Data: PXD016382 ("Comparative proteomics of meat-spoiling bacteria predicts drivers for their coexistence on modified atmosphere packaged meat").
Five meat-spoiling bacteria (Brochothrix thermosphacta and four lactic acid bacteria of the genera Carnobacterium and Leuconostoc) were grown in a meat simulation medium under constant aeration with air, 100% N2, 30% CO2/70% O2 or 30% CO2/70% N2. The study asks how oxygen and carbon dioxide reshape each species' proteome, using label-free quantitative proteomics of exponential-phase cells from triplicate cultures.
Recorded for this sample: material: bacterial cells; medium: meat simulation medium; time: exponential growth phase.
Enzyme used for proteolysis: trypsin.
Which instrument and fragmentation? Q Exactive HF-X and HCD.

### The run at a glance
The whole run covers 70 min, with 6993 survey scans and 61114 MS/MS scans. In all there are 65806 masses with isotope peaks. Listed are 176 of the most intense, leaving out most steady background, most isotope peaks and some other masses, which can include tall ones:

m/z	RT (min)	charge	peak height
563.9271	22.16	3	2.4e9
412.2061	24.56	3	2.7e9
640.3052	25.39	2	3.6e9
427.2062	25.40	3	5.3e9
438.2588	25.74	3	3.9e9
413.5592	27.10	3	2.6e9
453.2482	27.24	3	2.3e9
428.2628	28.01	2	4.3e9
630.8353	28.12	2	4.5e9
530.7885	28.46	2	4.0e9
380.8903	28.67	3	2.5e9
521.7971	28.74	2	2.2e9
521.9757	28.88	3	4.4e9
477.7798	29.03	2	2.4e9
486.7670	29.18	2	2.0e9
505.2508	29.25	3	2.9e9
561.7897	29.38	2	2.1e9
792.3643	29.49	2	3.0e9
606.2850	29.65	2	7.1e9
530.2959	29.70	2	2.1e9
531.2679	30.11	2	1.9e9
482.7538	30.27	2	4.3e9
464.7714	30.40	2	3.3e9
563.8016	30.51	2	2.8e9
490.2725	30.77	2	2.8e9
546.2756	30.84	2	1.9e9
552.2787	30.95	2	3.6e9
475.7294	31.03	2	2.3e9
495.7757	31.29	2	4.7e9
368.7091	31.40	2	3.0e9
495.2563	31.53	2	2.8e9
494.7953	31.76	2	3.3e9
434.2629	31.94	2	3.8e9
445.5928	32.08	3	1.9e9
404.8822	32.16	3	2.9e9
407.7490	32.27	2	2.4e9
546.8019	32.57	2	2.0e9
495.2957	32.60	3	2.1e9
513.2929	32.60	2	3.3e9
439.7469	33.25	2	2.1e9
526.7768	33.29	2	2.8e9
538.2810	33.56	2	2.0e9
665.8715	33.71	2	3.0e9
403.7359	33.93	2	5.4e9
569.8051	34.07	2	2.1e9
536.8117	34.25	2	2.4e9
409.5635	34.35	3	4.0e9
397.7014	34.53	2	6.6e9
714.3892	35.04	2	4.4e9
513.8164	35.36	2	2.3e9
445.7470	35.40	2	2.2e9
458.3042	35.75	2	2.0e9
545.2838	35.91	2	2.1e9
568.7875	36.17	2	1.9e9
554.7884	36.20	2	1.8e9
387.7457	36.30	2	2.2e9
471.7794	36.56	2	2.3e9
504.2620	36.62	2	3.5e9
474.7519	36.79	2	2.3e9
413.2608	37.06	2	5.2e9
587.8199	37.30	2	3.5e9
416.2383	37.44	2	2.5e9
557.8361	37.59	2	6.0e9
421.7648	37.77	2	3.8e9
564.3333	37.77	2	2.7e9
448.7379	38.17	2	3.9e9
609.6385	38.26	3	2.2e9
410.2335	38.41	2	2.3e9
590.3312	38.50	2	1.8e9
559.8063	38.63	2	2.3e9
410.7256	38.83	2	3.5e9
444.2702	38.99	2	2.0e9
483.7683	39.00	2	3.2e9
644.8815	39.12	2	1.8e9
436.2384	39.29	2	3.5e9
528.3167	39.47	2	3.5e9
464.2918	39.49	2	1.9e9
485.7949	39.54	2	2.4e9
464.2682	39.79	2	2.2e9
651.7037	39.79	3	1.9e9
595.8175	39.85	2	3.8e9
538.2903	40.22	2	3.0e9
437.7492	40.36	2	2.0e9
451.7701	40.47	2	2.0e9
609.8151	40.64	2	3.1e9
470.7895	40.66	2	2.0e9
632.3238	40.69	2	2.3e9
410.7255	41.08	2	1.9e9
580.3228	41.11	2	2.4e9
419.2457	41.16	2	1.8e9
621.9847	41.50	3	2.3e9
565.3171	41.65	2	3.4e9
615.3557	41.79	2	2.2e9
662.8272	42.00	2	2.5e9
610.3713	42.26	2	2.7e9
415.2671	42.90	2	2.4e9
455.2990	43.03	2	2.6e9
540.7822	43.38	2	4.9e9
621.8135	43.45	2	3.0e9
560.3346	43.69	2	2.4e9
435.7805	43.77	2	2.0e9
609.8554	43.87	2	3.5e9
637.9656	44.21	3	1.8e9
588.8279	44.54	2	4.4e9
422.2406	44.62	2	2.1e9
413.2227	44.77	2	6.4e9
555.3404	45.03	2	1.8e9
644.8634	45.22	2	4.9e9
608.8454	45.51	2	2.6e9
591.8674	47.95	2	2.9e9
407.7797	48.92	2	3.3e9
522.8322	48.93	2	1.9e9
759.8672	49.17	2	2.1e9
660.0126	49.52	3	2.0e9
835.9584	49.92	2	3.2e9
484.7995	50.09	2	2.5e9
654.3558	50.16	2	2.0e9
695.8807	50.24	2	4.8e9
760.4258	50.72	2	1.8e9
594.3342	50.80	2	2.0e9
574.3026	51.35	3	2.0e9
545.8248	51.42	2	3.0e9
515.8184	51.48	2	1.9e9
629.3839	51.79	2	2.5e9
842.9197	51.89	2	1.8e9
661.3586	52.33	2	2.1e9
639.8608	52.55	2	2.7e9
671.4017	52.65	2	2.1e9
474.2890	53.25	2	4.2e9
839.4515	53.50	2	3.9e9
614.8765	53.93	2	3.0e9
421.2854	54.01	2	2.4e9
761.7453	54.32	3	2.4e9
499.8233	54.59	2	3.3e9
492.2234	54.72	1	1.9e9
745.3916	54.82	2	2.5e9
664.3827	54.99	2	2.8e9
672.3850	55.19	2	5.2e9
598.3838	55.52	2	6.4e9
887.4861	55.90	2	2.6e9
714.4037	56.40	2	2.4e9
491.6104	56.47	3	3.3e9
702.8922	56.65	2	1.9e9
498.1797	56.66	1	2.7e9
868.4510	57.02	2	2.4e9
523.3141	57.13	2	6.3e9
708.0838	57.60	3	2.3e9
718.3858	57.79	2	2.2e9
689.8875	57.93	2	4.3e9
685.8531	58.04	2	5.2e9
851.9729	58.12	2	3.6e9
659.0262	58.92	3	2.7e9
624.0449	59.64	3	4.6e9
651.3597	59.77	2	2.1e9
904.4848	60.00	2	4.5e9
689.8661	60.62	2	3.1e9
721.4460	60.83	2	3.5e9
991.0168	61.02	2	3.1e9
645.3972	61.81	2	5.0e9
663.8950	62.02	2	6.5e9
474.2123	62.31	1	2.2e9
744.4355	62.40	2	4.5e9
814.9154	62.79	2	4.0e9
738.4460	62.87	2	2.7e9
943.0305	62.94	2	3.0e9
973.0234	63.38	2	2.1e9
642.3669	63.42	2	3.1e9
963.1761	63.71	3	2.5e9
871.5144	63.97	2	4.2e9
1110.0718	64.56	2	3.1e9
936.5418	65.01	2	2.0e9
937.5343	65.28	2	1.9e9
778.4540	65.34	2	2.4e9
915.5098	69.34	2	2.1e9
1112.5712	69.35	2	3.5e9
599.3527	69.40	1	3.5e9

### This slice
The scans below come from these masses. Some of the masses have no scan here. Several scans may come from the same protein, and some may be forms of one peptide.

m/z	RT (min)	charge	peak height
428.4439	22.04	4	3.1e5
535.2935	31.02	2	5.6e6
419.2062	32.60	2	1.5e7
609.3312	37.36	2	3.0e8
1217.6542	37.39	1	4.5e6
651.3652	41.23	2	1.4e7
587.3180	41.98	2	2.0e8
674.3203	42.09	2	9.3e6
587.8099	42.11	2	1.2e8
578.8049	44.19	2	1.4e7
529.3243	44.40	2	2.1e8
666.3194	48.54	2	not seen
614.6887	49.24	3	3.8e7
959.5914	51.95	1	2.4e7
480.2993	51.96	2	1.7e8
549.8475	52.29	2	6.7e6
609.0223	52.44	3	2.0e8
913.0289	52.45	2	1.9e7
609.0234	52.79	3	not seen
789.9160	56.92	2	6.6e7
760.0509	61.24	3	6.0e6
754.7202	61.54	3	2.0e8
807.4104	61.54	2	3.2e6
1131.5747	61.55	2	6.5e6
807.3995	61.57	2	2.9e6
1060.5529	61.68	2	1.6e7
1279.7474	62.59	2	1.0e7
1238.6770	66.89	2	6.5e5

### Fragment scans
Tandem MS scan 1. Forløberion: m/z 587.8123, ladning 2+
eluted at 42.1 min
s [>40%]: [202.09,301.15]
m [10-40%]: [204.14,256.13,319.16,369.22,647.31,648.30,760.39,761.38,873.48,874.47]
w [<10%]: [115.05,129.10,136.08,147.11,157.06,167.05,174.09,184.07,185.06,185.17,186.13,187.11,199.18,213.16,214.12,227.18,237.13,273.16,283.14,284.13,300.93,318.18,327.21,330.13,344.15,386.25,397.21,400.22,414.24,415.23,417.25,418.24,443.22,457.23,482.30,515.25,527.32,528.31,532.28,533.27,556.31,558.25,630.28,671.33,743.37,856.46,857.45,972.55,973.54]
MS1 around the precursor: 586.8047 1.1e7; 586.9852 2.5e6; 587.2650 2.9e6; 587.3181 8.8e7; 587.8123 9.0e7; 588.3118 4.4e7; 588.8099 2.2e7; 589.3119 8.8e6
Sequence: SNVLLDDVN[+0.9840]GK
ID confidence: probable
Assigned peaks:
m/z 147.11: y1
m/z 204.14: y2
m/z 319.16: y3
m/z 418.24: y4
m/z 533.27: y5
m/z 648.30: y6
m/z 761.38: y7
m/z 874.47: y8
m/z 973.54: y9
m/z 202.09: b2
m/z 301.15: b3
m/z 414.24: b4
m/z 527.32: b5
m/z 856.46: b8
m/z 129.10: y1-H2O
m/z 186.13: y2-H2O
m/z 187.11: y2-NH3
m/z 400.22: y4-H2O
m/z 515.25: y5-H2O
m/z 630.28: y6-H2O
m/z 743.37: y7-H2O
m/z 857.45: y8-NH3
m/z 184.07: b2-H2O
m/z 185.06: b2-NH3
m/z 283.14: b3-H2O
m/z 284.13: b3-NH3
m/z 397.21: b4-NH3
m/z 174.09: a2
m/z 273.16: a3
m/z 386.25: a4
m/z 185.17: internal-VL-CO
m/z 199.18: internal-LL-CO
m/z 213.16: internal-VL
m/z 214.12: internal-NV
m/z 227.18: internal-LL
m/z 327.21: internal-NVL
m/z 330.13: internal-DDV
m/z 344.15: internal-LDD
m/z 443.22: internal-LDDV
m/z 457.23: internal-LLDD

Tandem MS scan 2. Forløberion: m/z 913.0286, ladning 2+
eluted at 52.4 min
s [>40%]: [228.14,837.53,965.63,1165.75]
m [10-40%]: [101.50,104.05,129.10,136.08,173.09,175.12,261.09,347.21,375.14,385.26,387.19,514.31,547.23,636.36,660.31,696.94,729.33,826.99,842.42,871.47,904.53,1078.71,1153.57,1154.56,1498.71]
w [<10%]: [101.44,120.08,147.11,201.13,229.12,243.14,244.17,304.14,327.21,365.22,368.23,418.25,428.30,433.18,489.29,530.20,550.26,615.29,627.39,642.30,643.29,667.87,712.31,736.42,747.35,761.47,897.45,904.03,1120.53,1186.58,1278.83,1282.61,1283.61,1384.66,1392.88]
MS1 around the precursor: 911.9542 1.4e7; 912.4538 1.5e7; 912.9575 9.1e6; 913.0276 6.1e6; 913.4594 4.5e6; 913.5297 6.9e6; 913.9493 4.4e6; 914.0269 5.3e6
Sequence: TAMENLSIKPIIEPIR
ID confidence: confident
Assigned peaks:
m/z 175.12: y1
m/z 385.26: y3
m/z 514.31: y4
m/z 627.39: y5
m/z 837.53: y7
m/z 965.63: y8
m/z 1078.71: y9
m/z 1165.75: y10
m/z 1278.83: y11
m/z 1392.88: y12
m/z 696.94: y12^2
m/z 761.47: y13^2
m/z 826.99: y14^2
m/z 173.09: b2
m/z 304.14: b3
m/z 433.18: b4
m/z 547.23: b5
m/z 660.31: b6
m/z 747.35: b7
m/z 368.23: y3-NH3
m/z 530.20: b5-NH3
m/z 642.30: b6-H2O
m/z 643.29: b6-NH3
m/z 729.33: b7-H2O
m/z 842.42: b8-H2O
m/z 904.03: precursor-H2O^2
m/z 201.13: internal-LS
m/z 243.14: internal-IE
m/z 261.09: internal-ME
m/z 375.14: internal-MEN
m/z 104.05: immonium M
m/z 904.53: precursor-H2O^2 isotope
Likely co-fragmented peptide: INVNTEC[+57.0215]QEVFAAATR/2 at m/z 911.95, with b2 228.14, b3 327.21, y3 347.21, y4 418.25, y5 489.29, y6 636.36

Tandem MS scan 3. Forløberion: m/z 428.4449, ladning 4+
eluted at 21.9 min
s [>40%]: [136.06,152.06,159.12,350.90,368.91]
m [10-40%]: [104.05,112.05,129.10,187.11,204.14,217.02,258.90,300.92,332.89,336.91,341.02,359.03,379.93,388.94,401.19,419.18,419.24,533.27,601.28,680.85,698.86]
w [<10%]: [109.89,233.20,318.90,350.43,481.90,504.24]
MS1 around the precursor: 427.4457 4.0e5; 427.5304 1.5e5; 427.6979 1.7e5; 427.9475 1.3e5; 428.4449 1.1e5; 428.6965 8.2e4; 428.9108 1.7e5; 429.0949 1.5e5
Sequence: not identified

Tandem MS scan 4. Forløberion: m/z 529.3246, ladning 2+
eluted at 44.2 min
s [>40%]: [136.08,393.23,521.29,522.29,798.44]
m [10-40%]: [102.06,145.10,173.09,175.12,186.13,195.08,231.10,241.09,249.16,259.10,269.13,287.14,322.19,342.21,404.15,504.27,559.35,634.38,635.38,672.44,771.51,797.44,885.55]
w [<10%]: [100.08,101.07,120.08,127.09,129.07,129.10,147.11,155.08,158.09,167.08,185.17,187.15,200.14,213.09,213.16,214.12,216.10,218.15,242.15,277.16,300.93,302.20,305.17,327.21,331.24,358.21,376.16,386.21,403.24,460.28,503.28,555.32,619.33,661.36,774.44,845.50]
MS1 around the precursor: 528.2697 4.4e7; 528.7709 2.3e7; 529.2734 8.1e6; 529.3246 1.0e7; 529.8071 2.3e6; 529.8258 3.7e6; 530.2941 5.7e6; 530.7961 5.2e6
Sequence: ATNVIVEIAK
ID confidence: confident
Assigned peaks:
m/z 147.11: y1
m/z 218.15: y2
m/z 331.24: y3
m/z 460.28: y4
m/z 559.35: y5
m/z 672.44: y6
m/z 771.51: y7
m/z 885.55: y8
m/z 173.09: b2
m/z 287.14: b3
m/z 386.21: b4
m/z 129.10: y1-H2O
m/z 200.14: y2-H2O
m/z 155.08: b2-H2O
m/z 269.13: b3-H2O
m/z 145.10: a2
m/z 358.21: a4
m/z 102.06: immonium E
Likely co-fragmented peptide: EEYLQAFR/2 at m/z 528.27, with y1 175.12, b2 259.10, y2 322.19, y3 393.23, y4 521.29, y5 634.38, y6 797.44

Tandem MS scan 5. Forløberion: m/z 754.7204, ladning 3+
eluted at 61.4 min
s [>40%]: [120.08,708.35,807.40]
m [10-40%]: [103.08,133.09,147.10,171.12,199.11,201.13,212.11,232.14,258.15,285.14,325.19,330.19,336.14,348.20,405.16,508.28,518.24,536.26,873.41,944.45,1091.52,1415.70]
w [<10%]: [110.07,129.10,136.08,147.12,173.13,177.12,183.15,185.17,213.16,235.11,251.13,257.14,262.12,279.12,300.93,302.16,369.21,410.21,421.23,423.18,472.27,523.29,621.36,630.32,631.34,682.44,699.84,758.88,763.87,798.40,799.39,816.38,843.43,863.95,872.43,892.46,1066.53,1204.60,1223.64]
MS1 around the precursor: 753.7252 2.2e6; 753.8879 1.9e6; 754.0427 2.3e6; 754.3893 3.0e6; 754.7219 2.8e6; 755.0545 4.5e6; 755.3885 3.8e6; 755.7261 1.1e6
Sequence: LSFMGLPTPNIFAGGENFHGR
ID confidence: confident
Assigned peaks:
m/z 232.14: y2
m/z 369.21: y3
m/z 630.32: y5
m/z 816.38: y7
m/z 873.41: y8
m/z 944.45: y9
m/z 1091.52: y10
m/z 1204.60: y11
m/z 1415.70: y13
m/z 708.35: y13^2
m/z 758.88: y14^2
m/z 807.40: y15^2
m/z 863.95: y16^2
m/z 892.46: y17^2
m/z 201.13: b2
m/z 348.20: b3
m/z 536.26: b5
m/z 699.84: y13-NH3^2
m/z 798.40: y15-H2O^2
m/z 330.19: b3-H2O
m/z 631.34: b6-H2O
m/z 173.13: a2
m/z 171.12: internal-GL
m/z 199.11: internal-PT
m/z 212.11: internal-PN
m/z 235.11: internal-SF
m/z 251.13: internal-FM-CO
m/z 257.14: internal-FH-CO
m/z 262.12: internal-NF
m/z 279.12: internal-FM
m/z 285.14: internal-FH
m/z 302.16: internal-MGL
m/z 325.19: internal-PNI
m/z 336.14: internal-FMG
m/z 410.21: internal-PTPN
m/z 423.18: internal-SFMG
m/z 523.29: internal-PTPNI
m/z 110.07: immonium H
m/z 120.08: immonium F

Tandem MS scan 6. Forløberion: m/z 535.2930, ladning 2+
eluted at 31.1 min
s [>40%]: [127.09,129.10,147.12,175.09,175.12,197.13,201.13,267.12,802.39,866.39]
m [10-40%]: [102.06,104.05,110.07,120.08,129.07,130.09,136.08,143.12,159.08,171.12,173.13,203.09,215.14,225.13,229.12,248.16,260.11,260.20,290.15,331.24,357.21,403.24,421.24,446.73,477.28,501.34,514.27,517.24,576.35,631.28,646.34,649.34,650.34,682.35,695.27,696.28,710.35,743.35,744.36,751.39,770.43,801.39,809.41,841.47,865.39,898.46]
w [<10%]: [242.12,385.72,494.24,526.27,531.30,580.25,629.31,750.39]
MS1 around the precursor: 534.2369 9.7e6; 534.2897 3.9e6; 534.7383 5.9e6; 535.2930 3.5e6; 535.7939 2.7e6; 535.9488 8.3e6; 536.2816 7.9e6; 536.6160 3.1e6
Sequence: N[+0.9840]LAGHVTGATK
ID confidence: confident
Assigned peaks:
m/z 147.12: y1
m/z 248.16: y2
m/z 477.28: y5
m/z 576.35: y6
m/z 357.21: y7^2
m/z 770.43: y8
m/z 385.72: y8^2
m/z 841.47: y9
m/z 421.24: y9^2
m/z 229.12: b2
m/z 494.24: b5
m/z 751.39: b8
m/z 129.10: y1-H2O
m/z 130.09: y1-NH3
m/z 201.13: a2
m/z 110.07: immonium H

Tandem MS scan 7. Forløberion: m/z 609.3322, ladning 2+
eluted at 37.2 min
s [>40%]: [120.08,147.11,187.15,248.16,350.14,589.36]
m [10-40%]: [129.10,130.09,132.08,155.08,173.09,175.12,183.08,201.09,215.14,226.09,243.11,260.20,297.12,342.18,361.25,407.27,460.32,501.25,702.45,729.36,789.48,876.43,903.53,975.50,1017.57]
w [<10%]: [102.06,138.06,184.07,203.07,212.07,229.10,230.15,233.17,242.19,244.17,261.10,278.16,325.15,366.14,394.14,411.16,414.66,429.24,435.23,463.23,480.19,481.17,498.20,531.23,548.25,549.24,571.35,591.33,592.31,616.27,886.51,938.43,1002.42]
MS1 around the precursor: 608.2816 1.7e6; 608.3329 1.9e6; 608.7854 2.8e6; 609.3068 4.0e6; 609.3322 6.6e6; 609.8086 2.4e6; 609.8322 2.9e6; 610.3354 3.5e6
Sequence: EANNSIEVITK
ID confidence: confident
Assigned peaks:
m/z 147.11: y1
m/z 248.16: y2
m/z 361.25: y3
m/z 460.32: y4
m/z 589.36: y5
m/z 702.45: y6
m/z 789.48: y7
m/z 903.53: y8
m/z 1017.57: y9
m/z 201.09: b2
m/z 129.10: y1-H2O
m/z 130.09: y1-NH3
m/z 230.15: y2-H2O
m/z 571.35: y5-H2O
m/z 183.08: b2-H2O
m/z 297.12: b3-H2O
m/z 498.20: b5-H2O
m/z 102.06: a1
m/z 173.09: a2
m/z 429.24: internal-SIEV
Likely co-fragmented peptide: NQVFIDNPDR/2 at m/z 609.31, with y1 175.12, b2 243.11, y4 501.25, y5 616.27, y6 729.36, y7 876.43, y8 975.50

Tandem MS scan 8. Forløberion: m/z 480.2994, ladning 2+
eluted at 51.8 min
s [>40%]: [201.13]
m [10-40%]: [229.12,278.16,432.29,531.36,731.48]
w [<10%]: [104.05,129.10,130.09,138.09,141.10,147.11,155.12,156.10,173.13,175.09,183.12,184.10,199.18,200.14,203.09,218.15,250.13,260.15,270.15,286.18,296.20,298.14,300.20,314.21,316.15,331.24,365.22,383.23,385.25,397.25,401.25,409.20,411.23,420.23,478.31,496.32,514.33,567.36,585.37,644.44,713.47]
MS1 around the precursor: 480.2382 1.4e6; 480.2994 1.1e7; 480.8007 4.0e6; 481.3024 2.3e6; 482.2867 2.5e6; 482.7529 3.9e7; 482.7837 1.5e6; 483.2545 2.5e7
Sequence: DLSIVTLAK
ID confidence: confident
Assigned peaks:
m/z 147.11: y1
m/z 218.15: y2
m/z 331.24: y3
m/z 432.29: y4
m/z 531.36: y5
m/z 644.44: y6
m/z 731.48: y7
m/z 229.12: b2
m/z 316.15: b3
m/z 129.10: y1-H2O
m/z 130.09: y1-NH3
m/z 200.14: y2-H2O
m/z 314.21: y3-NH3
m/z 514.33: y5-NH3
m/z 713.47: y7-H2O
m/z 298.14: b3-H2O
m/z 411.23: b4-H2O
m/z 201.13: a2
m/z 286.18: internal-TLA
m/z 300.20: internal-SIV
m/z 385.25: internal-VTLA
m/z 401.25: internal-SIVT

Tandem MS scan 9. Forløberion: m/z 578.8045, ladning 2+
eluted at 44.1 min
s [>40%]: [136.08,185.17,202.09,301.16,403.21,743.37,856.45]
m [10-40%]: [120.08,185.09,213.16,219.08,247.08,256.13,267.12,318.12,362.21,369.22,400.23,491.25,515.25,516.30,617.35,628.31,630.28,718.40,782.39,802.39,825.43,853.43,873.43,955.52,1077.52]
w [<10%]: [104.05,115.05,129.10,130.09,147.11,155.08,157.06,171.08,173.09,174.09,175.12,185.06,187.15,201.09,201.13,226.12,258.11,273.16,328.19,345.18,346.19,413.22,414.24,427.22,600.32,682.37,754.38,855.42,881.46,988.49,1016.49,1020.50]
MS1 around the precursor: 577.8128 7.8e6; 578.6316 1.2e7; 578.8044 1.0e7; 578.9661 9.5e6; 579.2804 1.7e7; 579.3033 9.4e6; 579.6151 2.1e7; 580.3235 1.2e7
Against scan 1, the neutral mass is about 18.02 Da lighter. Recurring here: scan 1's b2, b3, b4, b8 and y1. Shifted by that mass: that scan's y4 to 400.23, y5 to 515.25, y6 to 630.28, y7 to 743.37, y9 to 955.52.
Sequence: SNVLLDDVN[-17.0265]GK
ID confidence: possible
Assigned peaks:
m/z 147.11: y1
m/z 400.23: y4
m/z 515.25: y5
m/z 630.28: y6
m/z 743.37: y7
m/z 955.52: y9
m/z 202.09: b2
m/z 301.16: b3
m/z 414.24: b4
m/z 856.45: b8
m/z 129.10: y1-H2O
m/z 130.09: y1-NH3
m/z 185.06: b2-NH3
m/z 174.09: a2
m/z 273.16: a3

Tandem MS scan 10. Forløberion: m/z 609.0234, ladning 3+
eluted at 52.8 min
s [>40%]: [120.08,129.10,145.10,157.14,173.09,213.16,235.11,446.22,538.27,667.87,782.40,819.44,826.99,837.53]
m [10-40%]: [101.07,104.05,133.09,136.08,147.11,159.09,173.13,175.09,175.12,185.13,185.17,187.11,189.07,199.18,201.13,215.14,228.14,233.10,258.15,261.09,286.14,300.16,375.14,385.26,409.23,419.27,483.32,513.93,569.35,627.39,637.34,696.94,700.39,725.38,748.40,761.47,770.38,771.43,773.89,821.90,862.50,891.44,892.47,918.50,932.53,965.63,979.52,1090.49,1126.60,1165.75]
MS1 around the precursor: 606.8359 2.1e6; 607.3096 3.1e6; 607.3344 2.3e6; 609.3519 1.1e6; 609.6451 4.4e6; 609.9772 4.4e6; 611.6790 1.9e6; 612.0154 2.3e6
Same neutral mass as scan 2, in a different charge state and at about the same time. Shared peaks include scan 2's y1, y3, y5, y7, y8, y10, y12^2 and y14^2.
Sequence: TAMENLSIKPIIEPIR
ID confidence: confident
Assigned peaks:
m/z 175.12: y1
m/z 385.26: y3
m/z 627.39: y5
m/z 837.53: y7
m/z 419.27: y7^2
m/z 965.63: y8
m/z 483.32: y8^2
m/z 1165.75: y10
m/z 696.94: y12^2
m/z 826.99: y14^2
m/z 862.50: y15^2
m/z 173.09: b2
m/z 145.10: a2
m/z 375.14: internal-MEN
m/z 104.05: immonium M
Likely co-fragmented peptide: DFNDLRVDDVVEAYR/3 at m/z 609.30, with y3 409.23, y4 538.27, y5 637.34, b9 1090.49

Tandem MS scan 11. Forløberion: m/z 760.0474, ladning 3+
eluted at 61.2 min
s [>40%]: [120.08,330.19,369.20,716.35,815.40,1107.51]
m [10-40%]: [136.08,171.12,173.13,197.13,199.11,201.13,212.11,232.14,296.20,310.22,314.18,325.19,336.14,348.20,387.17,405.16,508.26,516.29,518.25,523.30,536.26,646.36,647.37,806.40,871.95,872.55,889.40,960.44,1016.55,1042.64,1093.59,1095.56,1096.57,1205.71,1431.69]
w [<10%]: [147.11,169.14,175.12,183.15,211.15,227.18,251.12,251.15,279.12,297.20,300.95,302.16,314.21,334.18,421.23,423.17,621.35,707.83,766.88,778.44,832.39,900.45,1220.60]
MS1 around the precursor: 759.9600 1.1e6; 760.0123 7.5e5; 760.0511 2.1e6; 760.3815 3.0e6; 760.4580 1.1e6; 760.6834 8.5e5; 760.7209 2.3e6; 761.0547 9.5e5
Sequence: not identified

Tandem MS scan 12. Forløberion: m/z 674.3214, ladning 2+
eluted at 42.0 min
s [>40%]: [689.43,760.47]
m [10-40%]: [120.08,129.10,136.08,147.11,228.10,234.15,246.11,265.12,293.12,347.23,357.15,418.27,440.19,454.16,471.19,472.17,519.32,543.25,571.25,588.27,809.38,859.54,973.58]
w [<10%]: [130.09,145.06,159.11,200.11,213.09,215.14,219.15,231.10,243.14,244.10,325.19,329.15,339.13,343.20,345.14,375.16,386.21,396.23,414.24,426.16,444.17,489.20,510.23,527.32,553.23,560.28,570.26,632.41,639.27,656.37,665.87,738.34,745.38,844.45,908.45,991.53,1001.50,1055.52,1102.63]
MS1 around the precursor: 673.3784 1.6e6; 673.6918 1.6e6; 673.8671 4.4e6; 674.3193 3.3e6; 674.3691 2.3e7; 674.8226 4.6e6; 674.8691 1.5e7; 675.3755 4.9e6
Sequence: YEFVAVESM[+15.9949]EK
ID confidence: confident
Assigned peaks:
m/z 147.11: y1
m/z 510.23: y4
m/z 639.27: y5
m/z 738.34: y6
m/z 809.38: y7
m/z 908.45: y8
m/z 1055.52: y9
m/z 293.12: b2
m/z 440.19: b3
m/z 129.10: y1-H2O
m/z 130.09: y1-NH3
m/z 745.38: y7-CH4SO
m/z 844.45: y8-CH4SO
m/z 991.53: y9-CH4SO
m/z 265.12: a2
m/z 120.08: immonium F
m/z 136.08: immonium Y

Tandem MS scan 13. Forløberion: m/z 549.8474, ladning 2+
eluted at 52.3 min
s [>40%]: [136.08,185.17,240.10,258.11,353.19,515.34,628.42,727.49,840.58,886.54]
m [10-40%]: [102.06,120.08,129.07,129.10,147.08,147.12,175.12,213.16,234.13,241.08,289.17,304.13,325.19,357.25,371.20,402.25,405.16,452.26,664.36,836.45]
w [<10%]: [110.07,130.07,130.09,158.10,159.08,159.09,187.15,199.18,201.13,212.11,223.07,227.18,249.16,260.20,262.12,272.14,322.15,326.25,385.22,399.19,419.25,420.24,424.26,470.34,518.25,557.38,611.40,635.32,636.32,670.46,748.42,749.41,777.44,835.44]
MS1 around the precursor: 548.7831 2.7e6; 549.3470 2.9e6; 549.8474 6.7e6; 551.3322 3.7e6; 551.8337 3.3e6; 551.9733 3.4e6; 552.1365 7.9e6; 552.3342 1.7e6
Sequence: VISEISLPIK
ID confidence: probable
Assigned peaks:
m/z 147.12: y1
m/z 260.20: y2
m/z 357.25: y3
m/z 470.34: y4
m/z 557.38: y5
m/z 670.46: y6
m/z 886.54: y8
m/z 213.16: b2
m/z 129.10: y1-H2O
m/z 130.09: y1-NH3
m/z 185.17: a2
m/z 102.06: immonium E
Likely co-fragmented peptide: EQIVLLLNR/2 at m/z 549.34, with y1 175.12, b2 258.11, y2 289.17, b3 371.20, y3 402.25, y4 515.34, y5 628.42, y6 727.49, y7 840.58

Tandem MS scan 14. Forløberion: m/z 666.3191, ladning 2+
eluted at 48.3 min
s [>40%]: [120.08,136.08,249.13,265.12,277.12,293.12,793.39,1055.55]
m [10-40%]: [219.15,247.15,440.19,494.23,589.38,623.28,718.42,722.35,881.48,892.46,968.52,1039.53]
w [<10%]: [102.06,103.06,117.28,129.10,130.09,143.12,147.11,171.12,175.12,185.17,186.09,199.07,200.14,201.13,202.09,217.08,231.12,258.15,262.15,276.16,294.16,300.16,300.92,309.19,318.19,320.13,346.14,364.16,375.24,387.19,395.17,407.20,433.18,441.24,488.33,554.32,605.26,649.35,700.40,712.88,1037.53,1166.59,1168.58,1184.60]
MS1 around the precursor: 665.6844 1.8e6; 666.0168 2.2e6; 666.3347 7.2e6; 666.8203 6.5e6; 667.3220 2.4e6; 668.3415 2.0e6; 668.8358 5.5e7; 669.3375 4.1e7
Compared with scan 12, this peptide measures about 16.00 Da lighter. Shared peaks include scan 12's b2, b3 and y1. Shifted by that mass: that scan's y4 to 494.23, y5 to 623.28, y6 to 722.35, y7 to 793.39, y8 to 892.46.
Sequence: YEFVAVESMEK
ID confidence: probable
Assigned peaks:
m/z 147.11: y1
m/z 276.16: y2
m/z 407.20: y3
m/z 494.23: y4
m/z 623.28: y5
m/z 722.35: y6
m/z 793.39: y7
m/z 892.46: y8
m/z 1039.53: y9
m/z 1168.58: y10
m/z 293.12: b2
m/z 440.19: b3
m/z 129.10: y1-H2O
m/z 130.09: y1-NH3
m/z 258.15: y2-H2O
m/z 605.26: y5-H2O
m/z 265.12: a2
m/z 143.12: internal-VA-CO
m/z 171.12: internal-VA
m/z 199.07: internal-ES-H2O
m/z 217.08: internal-ES
m/z 219.15: internal-FV-CO
m/z 247.15: internal-FV
m/z 300.16: internal-AVE
m/z 318.19: internal-FVA
m/z 387.19: internal-AVES
m/z 102.06: immonium E
m/z 120.08: immonium F
m/z 136.08: immonium Y
Likely co-fragmented peptide: FESSYETLLSR/2 at m/z 666.34, with y1 175.12, y2 262.15, b2 277.12, b3 364.16, y3 375.24, y4 488.33, y5 589.38, y6 718.42, y7 881.48, y8 968.52, y9 1055.55, y10 1184.60

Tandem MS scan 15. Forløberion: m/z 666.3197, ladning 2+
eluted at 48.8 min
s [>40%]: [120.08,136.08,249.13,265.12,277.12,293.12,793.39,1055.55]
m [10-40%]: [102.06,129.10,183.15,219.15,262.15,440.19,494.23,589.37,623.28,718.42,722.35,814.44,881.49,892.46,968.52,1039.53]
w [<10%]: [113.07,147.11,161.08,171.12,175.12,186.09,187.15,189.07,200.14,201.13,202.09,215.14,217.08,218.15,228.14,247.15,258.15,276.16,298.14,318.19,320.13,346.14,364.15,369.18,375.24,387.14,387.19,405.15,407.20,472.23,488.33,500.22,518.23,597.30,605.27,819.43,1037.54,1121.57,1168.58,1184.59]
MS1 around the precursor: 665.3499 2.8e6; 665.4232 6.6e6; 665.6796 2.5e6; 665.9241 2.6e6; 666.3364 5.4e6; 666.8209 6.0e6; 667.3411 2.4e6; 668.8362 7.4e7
Same precursor as scan 14 and at about the same time. The peaks in common include scan 14's y3, y4, y5, y6, y7, y8, y9 and y10.
Sequence: YEFVAVESMEK
ID confidence: confident
Assigned peaks:
m/z 147.11: y1
m/z 276.16: y2
m/z 407.20: y3
m/z 494.23: y4
m/z 623.28: y5
m/z 722.35: y6
m/z 793.39: y7
m/z 892.46: y8
m/z 1039.53: y9
m/z 1168.58: y10
m/z 293.12: b2
m/z 440.19: b3
m/z 129.10: y1-H2O
m/z 258.15: y2-H2O
m/z 605.27: y5-H2O
m/z 265.12: a2
m/z 171.12: internal-VA
m/z 217.08: internal-ES
m/z 219.15: internal-FV-CO
m/z 247.15: internal-FV
m/z 318.19: internal-FVA
m/z 387.19: internal-AVES
m/z 102.06: immonium E
m/z 120.08: immonium F
m/z 136.08: immonium Y
Likely co-fragmented peptide: FESSYETLLSR/2 at m/z 666.34, with y1 175.12, y2 262.15, b2 277.12, b3 364.15, y3 375.24, y4 488.33, y5 589.37, y6 718.42, y7 881.49, y8 968.52, y9 1055.55, y10 1184.59

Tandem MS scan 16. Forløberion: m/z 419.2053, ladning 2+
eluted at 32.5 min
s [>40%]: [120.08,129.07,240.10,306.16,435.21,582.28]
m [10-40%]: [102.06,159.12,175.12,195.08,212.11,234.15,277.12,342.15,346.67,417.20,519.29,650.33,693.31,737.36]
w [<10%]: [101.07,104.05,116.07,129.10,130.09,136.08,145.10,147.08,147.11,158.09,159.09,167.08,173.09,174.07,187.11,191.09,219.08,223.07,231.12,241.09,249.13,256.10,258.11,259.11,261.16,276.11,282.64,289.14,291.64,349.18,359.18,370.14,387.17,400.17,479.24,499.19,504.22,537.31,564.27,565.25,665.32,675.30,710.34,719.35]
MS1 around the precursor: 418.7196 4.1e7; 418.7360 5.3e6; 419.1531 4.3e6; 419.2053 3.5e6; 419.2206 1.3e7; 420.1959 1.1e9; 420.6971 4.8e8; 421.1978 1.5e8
Sequence: TAWSMNK
ID confidence: probable
Assigned peaks:
m/z 147.11: y1
m/z 261.16: y2
m/z 479.24: y4
m/z 665.32: y5
m/z 173.09: b2
m/z 359.18: b3
m/z 129.10: y1-H2O
m/z 130.09: y1-NH3
m/z 231.12: y4-H2O^2
m/z 145.10: a2
m/z 104.05: immonium M
m/z 159.09: immonium W

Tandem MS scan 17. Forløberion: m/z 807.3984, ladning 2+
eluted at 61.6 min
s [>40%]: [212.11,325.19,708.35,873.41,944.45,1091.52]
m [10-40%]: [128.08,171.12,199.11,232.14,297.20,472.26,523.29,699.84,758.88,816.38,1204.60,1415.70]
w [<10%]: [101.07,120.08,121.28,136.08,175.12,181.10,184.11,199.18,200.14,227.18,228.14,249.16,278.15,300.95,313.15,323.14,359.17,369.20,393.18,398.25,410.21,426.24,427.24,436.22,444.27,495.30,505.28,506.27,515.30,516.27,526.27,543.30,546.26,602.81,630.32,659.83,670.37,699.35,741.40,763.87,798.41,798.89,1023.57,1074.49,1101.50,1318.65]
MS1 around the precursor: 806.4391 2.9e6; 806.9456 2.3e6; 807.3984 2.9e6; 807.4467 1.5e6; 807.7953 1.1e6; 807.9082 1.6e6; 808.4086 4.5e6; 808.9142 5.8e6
Against scan 5, this peptide measures about 648.36 Da lighter. The two peak together, so the shorter may have broken off the longer in the ion source. Shared peaks include that scan's y7, y8, y9, y10, y11, y13, y13^2 and y14^2.
Sequence: PTPNIFAGGENFHGR
ID confidence: probable
Assigned peaks:
m/z 175.12: y1
m/z 232.14: y2
m/z 369.20: y3
m/z 516.27: y4
m/z 630.32: y5
m/z 816.38: y7
m/z 873.41: y8
m/z 944.45: y9
m/z 1091.52: y10
m/z 546.26: y10^2
m/z 1204.60: y11
m/z 602.81: y11^2
m/z 1318.65: y12
m/z 659.83: y12^2
m/z 1415.70: y13
m/z 708.35: y13^2
m/z 758.88: y14^2
m/z 199.11: b2
m/z 410.21: b4
m/z 523.29: b5
m/z 670.37: b6
m/z 741.40: b7
m/z 1074.49: y10-NH3
m/z 699.35: y13-H2O^2
m/z 699.84: y13-NH3^2
m/z 181.10: b2-H2O
m/z 278.15: b3-H2O
m/z 393.18: b4-NH3
m/z 505.28: b5-H2O
m/z 506.27: b5-NH3
m/z 171.12: a2
m/z 495.30: a5
m/z 798.89: precursor-NH3^2
m/z 184.11: internal-PN-CO
m/z 200.14: internal-NI-CO
m/z 212.11: internal-PN
m/z 228.14: internal-NI
m/z 313.15: internal-TPN
m/z 325.19: internal-PNI
m/z 426.24: internal-TPNI
m/z 472.26: internal-PNIF
m/z 543.30: internal-PNIFA
m/z 120.08: immonium F

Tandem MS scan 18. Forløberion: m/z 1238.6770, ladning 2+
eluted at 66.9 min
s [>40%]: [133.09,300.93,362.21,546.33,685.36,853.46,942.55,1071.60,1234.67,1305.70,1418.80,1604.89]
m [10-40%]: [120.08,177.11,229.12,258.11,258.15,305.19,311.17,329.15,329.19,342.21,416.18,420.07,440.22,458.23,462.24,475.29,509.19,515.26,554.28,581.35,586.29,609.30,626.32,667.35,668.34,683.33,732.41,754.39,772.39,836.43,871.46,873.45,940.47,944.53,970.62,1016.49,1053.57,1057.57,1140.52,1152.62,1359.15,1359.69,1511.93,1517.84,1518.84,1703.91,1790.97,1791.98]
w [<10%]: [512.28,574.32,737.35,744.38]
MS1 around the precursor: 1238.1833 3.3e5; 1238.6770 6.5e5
Sequence: no reliable match

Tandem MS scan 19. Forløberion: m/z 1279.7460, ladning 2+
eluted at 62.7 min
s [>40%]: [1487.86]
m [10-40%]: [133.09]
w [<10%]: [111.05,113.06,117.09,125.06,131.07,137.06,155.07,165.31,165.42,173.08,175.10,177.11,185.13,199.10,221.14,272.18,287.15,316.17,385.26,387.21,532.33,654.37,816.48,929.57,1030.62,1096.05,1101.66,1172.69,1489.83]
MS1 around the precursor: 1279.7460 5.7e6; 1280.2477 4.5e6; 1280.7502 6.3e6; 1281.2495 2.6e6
Sequence: unknown

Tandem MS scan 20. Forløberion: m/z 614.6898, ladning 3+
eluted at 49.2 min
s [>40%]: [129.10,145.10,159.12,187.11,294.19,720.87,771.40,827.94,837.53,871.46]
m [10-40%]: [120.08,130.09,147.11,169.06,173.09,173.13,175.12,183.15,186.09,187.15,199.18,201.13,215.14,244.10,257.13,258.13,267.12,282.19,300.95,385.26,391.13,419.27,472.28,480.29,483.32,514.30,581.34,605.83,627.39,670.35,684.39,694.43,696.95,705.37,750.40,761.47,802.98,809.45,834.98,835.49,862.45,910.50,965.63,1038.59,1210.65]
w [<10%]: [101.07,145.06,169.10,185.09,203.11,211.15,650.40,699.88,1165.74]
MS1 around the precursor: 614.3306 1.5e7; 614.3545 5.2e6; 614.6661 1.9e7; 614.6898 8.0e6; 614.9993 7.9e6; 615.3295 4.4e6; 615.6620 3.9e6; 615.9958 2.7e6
Sequence: TAM[+15.9949]ENLSIKPIIEPIR via the M+1 peak
ID confidence: confident
Assigned peaks:
m/z 175.12: y1
m/z 385.26: y3
m/z 514.30: y4
m/z 627.39: y5
m/z 837.53: y7
m/z 419.27: y7^2
m/z 965.63: y8
m/z 483.32: y8^2
m/z 1165.74: y10
m/z 696.95: y12^2
m/z 761.47: y13^2
m/z 834.98: y14^2
m/z 173.09: b2
m/z 802.98: y14-CH4SO^2
m/z 145.10: a2
m/z 391.13: internal-M[+15.9949]EN

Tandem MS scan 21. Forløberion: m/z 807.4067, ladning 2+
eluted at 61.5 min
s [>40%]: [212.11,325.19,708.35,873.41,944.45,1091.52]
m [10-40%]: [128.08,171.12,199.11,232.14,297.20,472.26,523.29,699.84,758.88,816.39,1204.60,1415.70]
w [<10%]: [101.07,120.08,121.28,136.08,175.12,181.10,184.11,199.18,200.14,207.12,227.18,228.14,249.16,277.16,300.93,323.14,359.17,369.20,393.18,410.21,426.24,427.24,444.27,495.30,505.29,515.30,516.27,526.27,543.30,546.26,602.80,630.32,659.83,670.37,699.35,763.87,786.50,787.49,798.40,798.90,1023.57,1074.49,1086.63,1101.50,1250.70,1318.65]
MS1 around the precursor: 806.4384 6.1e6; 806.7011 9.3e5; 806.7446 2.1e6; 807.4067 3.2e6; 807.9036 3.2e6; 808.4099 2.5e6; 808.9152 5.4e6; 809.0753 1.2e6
The same precursor as scan 17 and at about the same time. Shared peaks include that scan's y10^2, y11, y11^2, y12, y12^2, y13, y13^2 and y14^2.
Sequence: PTPNIFAGGENFHGR
ID confidence: confident
Assigned peaks:
m/z 175.12: y1
m/z 232.14: y2
m/z 369.20: y3
m/z 516.27: y4
m/z 630.32: y5
m/z 816.39: y7
m/z 873.41: y8
m/z 944.45: y9
m/z 1091.52: y10
m/z 546.26: y10^2
m/z 1204.60: y11
m/z 602.80: y11^2
m/z 1318.65: y12
m/z 659.83: y12^2
m/z 1415.70: y13
m/z 708.35: y13^2
m/z 758.88: y14^2
m/z 199.11: b2
m/z 410.21: b4
m/z 523.29: b5
m/z 670.37: b6
m/z 1074.49: y10-NH3
m/z 699.35: y13-H2O^2
m/z 699.84: y13-NH3^2
m/z 181.10: b2-H2O
m/z 393.18: b4-NH3
m/z 505.29: b5-H2O
m/z 171.12: a2
m/z 495.30: a5
m/z 798.40: precursor-H2O^2
m/z 798.90: precursor-NH3^2
m/z 184.11: internal-PN-CO
m/z 200.14: internal-NI-CO
m/z 212.11: internal-PN
m/z 228.14: internal-NI
m/z 325.19: internal-PNI
m/z 426.24: internal-TPNI
m/z 472.26: internal-PNIF
m/z 543.30: internal-PNIFA
m/z 120.08: immonium F

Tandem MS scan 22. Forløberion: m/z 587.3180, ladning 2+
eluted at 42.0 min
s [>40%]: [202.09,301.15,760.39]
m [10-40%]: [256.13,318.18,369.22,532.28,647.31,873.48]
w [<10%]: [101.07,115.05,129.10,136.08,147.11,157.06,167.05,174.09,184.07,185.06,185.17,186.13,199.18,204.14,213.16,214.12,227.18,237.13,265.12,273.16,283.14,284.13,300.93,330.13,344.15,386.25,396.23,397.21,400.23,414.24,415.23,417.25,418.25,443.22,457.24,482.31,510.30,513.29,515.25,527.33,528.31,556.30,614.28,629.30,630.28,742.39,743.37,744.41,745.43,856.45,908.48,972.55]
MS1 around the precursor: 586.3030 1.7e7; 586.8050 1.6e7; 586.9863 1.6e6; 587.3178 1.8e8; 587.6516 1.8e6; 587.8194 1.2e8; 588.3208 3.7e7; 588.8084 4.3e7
Compared with scan 1, the neutral mass is about 0.99 Da lighter. Shared peaks include scan 1's b2, b3, b4, b5, b8, y1 and y2. Shifted by that mass: scan 1's y3 to 318.18, y4 to 417.25, y5 to 532.28, y6 to 647.31, y7 to 760.39.
Sequence: SNVLLDDVNGK
ID confidence: confident
Assigned peaks:
m/z 147.11: y1
m/z 204.14: y2
m/z 318.18: y3
m/z 417.25: y4
m/z 532.28: y5
m/z 647.31: y6
m/z 760.39: y7
m/z 873.48: y8
m/z 972.55: y9
m/z 202.09: b2
m/z 301.15: b3
m/z 414.24: b4
m/z 527.33: b5
m/z 856.45: b8
m/z 129.10: y1-H2O
m/z 186.13: y2-H2O
m/z 400.23: y4-NH3
m/z 515.25: y5-NH3
m/z 629.30: y6-H2O
m/z 630.28: y6-NH3
m/z 742.39: y7-H2O
m/z 743.37: y7-NH3
m/z 184.07: b2-H2O
m/z 185.06: b2-NH3
m/z 283.14: b3-H2O
m/z 284.13: b3-NH3
m/z 396.23: b4-H2O
m/z 397.21: b4-NH3
m/z 510.30: b5-NH3
m/z 174.09: a2
m/z 273.16: a3
m/z 386.25: a4
m/z 185.17: internal-VL-CO
m/z 199.18: internal-LL-CO
m/z 213.16: internal-VL
m/z 214.12: internal-NV
m/z 227.18: internal-LL
m/z 330.13: internal-DDV
m/z 344.15: internal-LDD
m/z 443.22: internal-LDDV
m/z 457.24: internal-LLDD

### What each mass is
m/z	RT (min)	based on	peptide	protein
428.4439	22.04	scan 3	unassigned	-
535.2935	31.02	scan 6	N[+0.9840]LAGHVTGATK	DUF948 domain-containing protein (A0A2R8A2C8)
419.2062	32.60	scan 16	TAWSMNK	DUF948 domain-containing protein (A0A2R8A2C8)
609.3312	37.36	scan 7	EANNSIEVITK	DUF948 domain-containing protein (A0A2R8A2C8)
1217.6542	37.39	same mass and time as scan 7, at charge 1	EANNSIEVITK	DUF948 domain-containing protein (A0A2R8A2C8)
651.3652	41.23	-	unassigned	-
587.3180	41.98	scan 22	SNVLLDDVNGK	DUF948 domain-containing protein (A0A2R8A2C8)
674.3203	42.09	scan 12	YEFVAVESM[+15.9949]EK	pepT
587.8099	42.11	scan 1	SNVLLDDVN[+0.9840]GK	DUF948 domain-containing protein (A0A2R8A2C8)
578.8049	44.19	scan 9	SNVLLDDVN[-17.0265]GK (uncertain)	DUF948 domain-containing protein (A0A2R8A2C8), if the peptide is right
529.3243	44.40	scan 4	ATNVIVEIAK	pepT
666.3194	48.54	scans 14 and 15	YEFVAVESMEK	pepT
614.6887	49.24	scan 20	TAM[+15.9949]ENLSIKPIIEPIR via the M+1 peak	pepT
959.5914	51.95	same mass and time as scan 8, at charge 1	DLSIVTLAK	pepT
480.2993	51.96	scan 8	DLSIVTLAK	pepT
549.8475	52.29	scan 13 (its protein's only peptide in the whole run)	VISEISLPIK	Iron ABC transporter ATP-binding protein (A0A5F0MCS8) (rests on one peptide)
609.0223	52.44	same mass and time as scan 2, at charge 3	TAMENLSIKPIIEPIR	pepT
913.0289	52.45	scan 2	TAMENLSIKPIIEPIR	pepT
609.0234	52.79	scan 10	TAMENLSIKPIIEPIR	pepT
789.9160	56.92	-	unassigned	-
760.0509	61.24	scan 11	unassigned	-
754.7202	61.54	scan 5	LSFMGLPTPNIFAGGENFHGR	pepT
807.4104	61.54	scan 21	PTPNIFAGGENFHGR	pepT
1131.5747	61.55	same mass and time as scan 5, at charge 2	LSFMGLPTPNIFAGGENFHGR	pepT
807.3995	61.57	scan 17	PTPNIFAGGENFHGR	pepT
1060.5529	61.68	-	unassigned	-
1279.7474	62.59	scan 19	unassigned	-
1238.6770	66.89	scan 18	unassigned	-

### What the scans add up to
- Scans 1, 6, 7, 16 and 22: 4 peptides of DUF948 domain-containing protein (CKN69_12845, A0A2R8A2C8). These scans cover residues 42-52, 68-78, 105-115 and 129-135 of its 147 residues. Scan 9 may belong here too.
- Scans 2, 4, 5, 8, 10, 12, 14, 15, 17, 20 and 21: 6 peptides of Peptidase T (pepT, A0A2R8A0R2). These scans cover residues 331-355 and 363-404 of its 408 residues.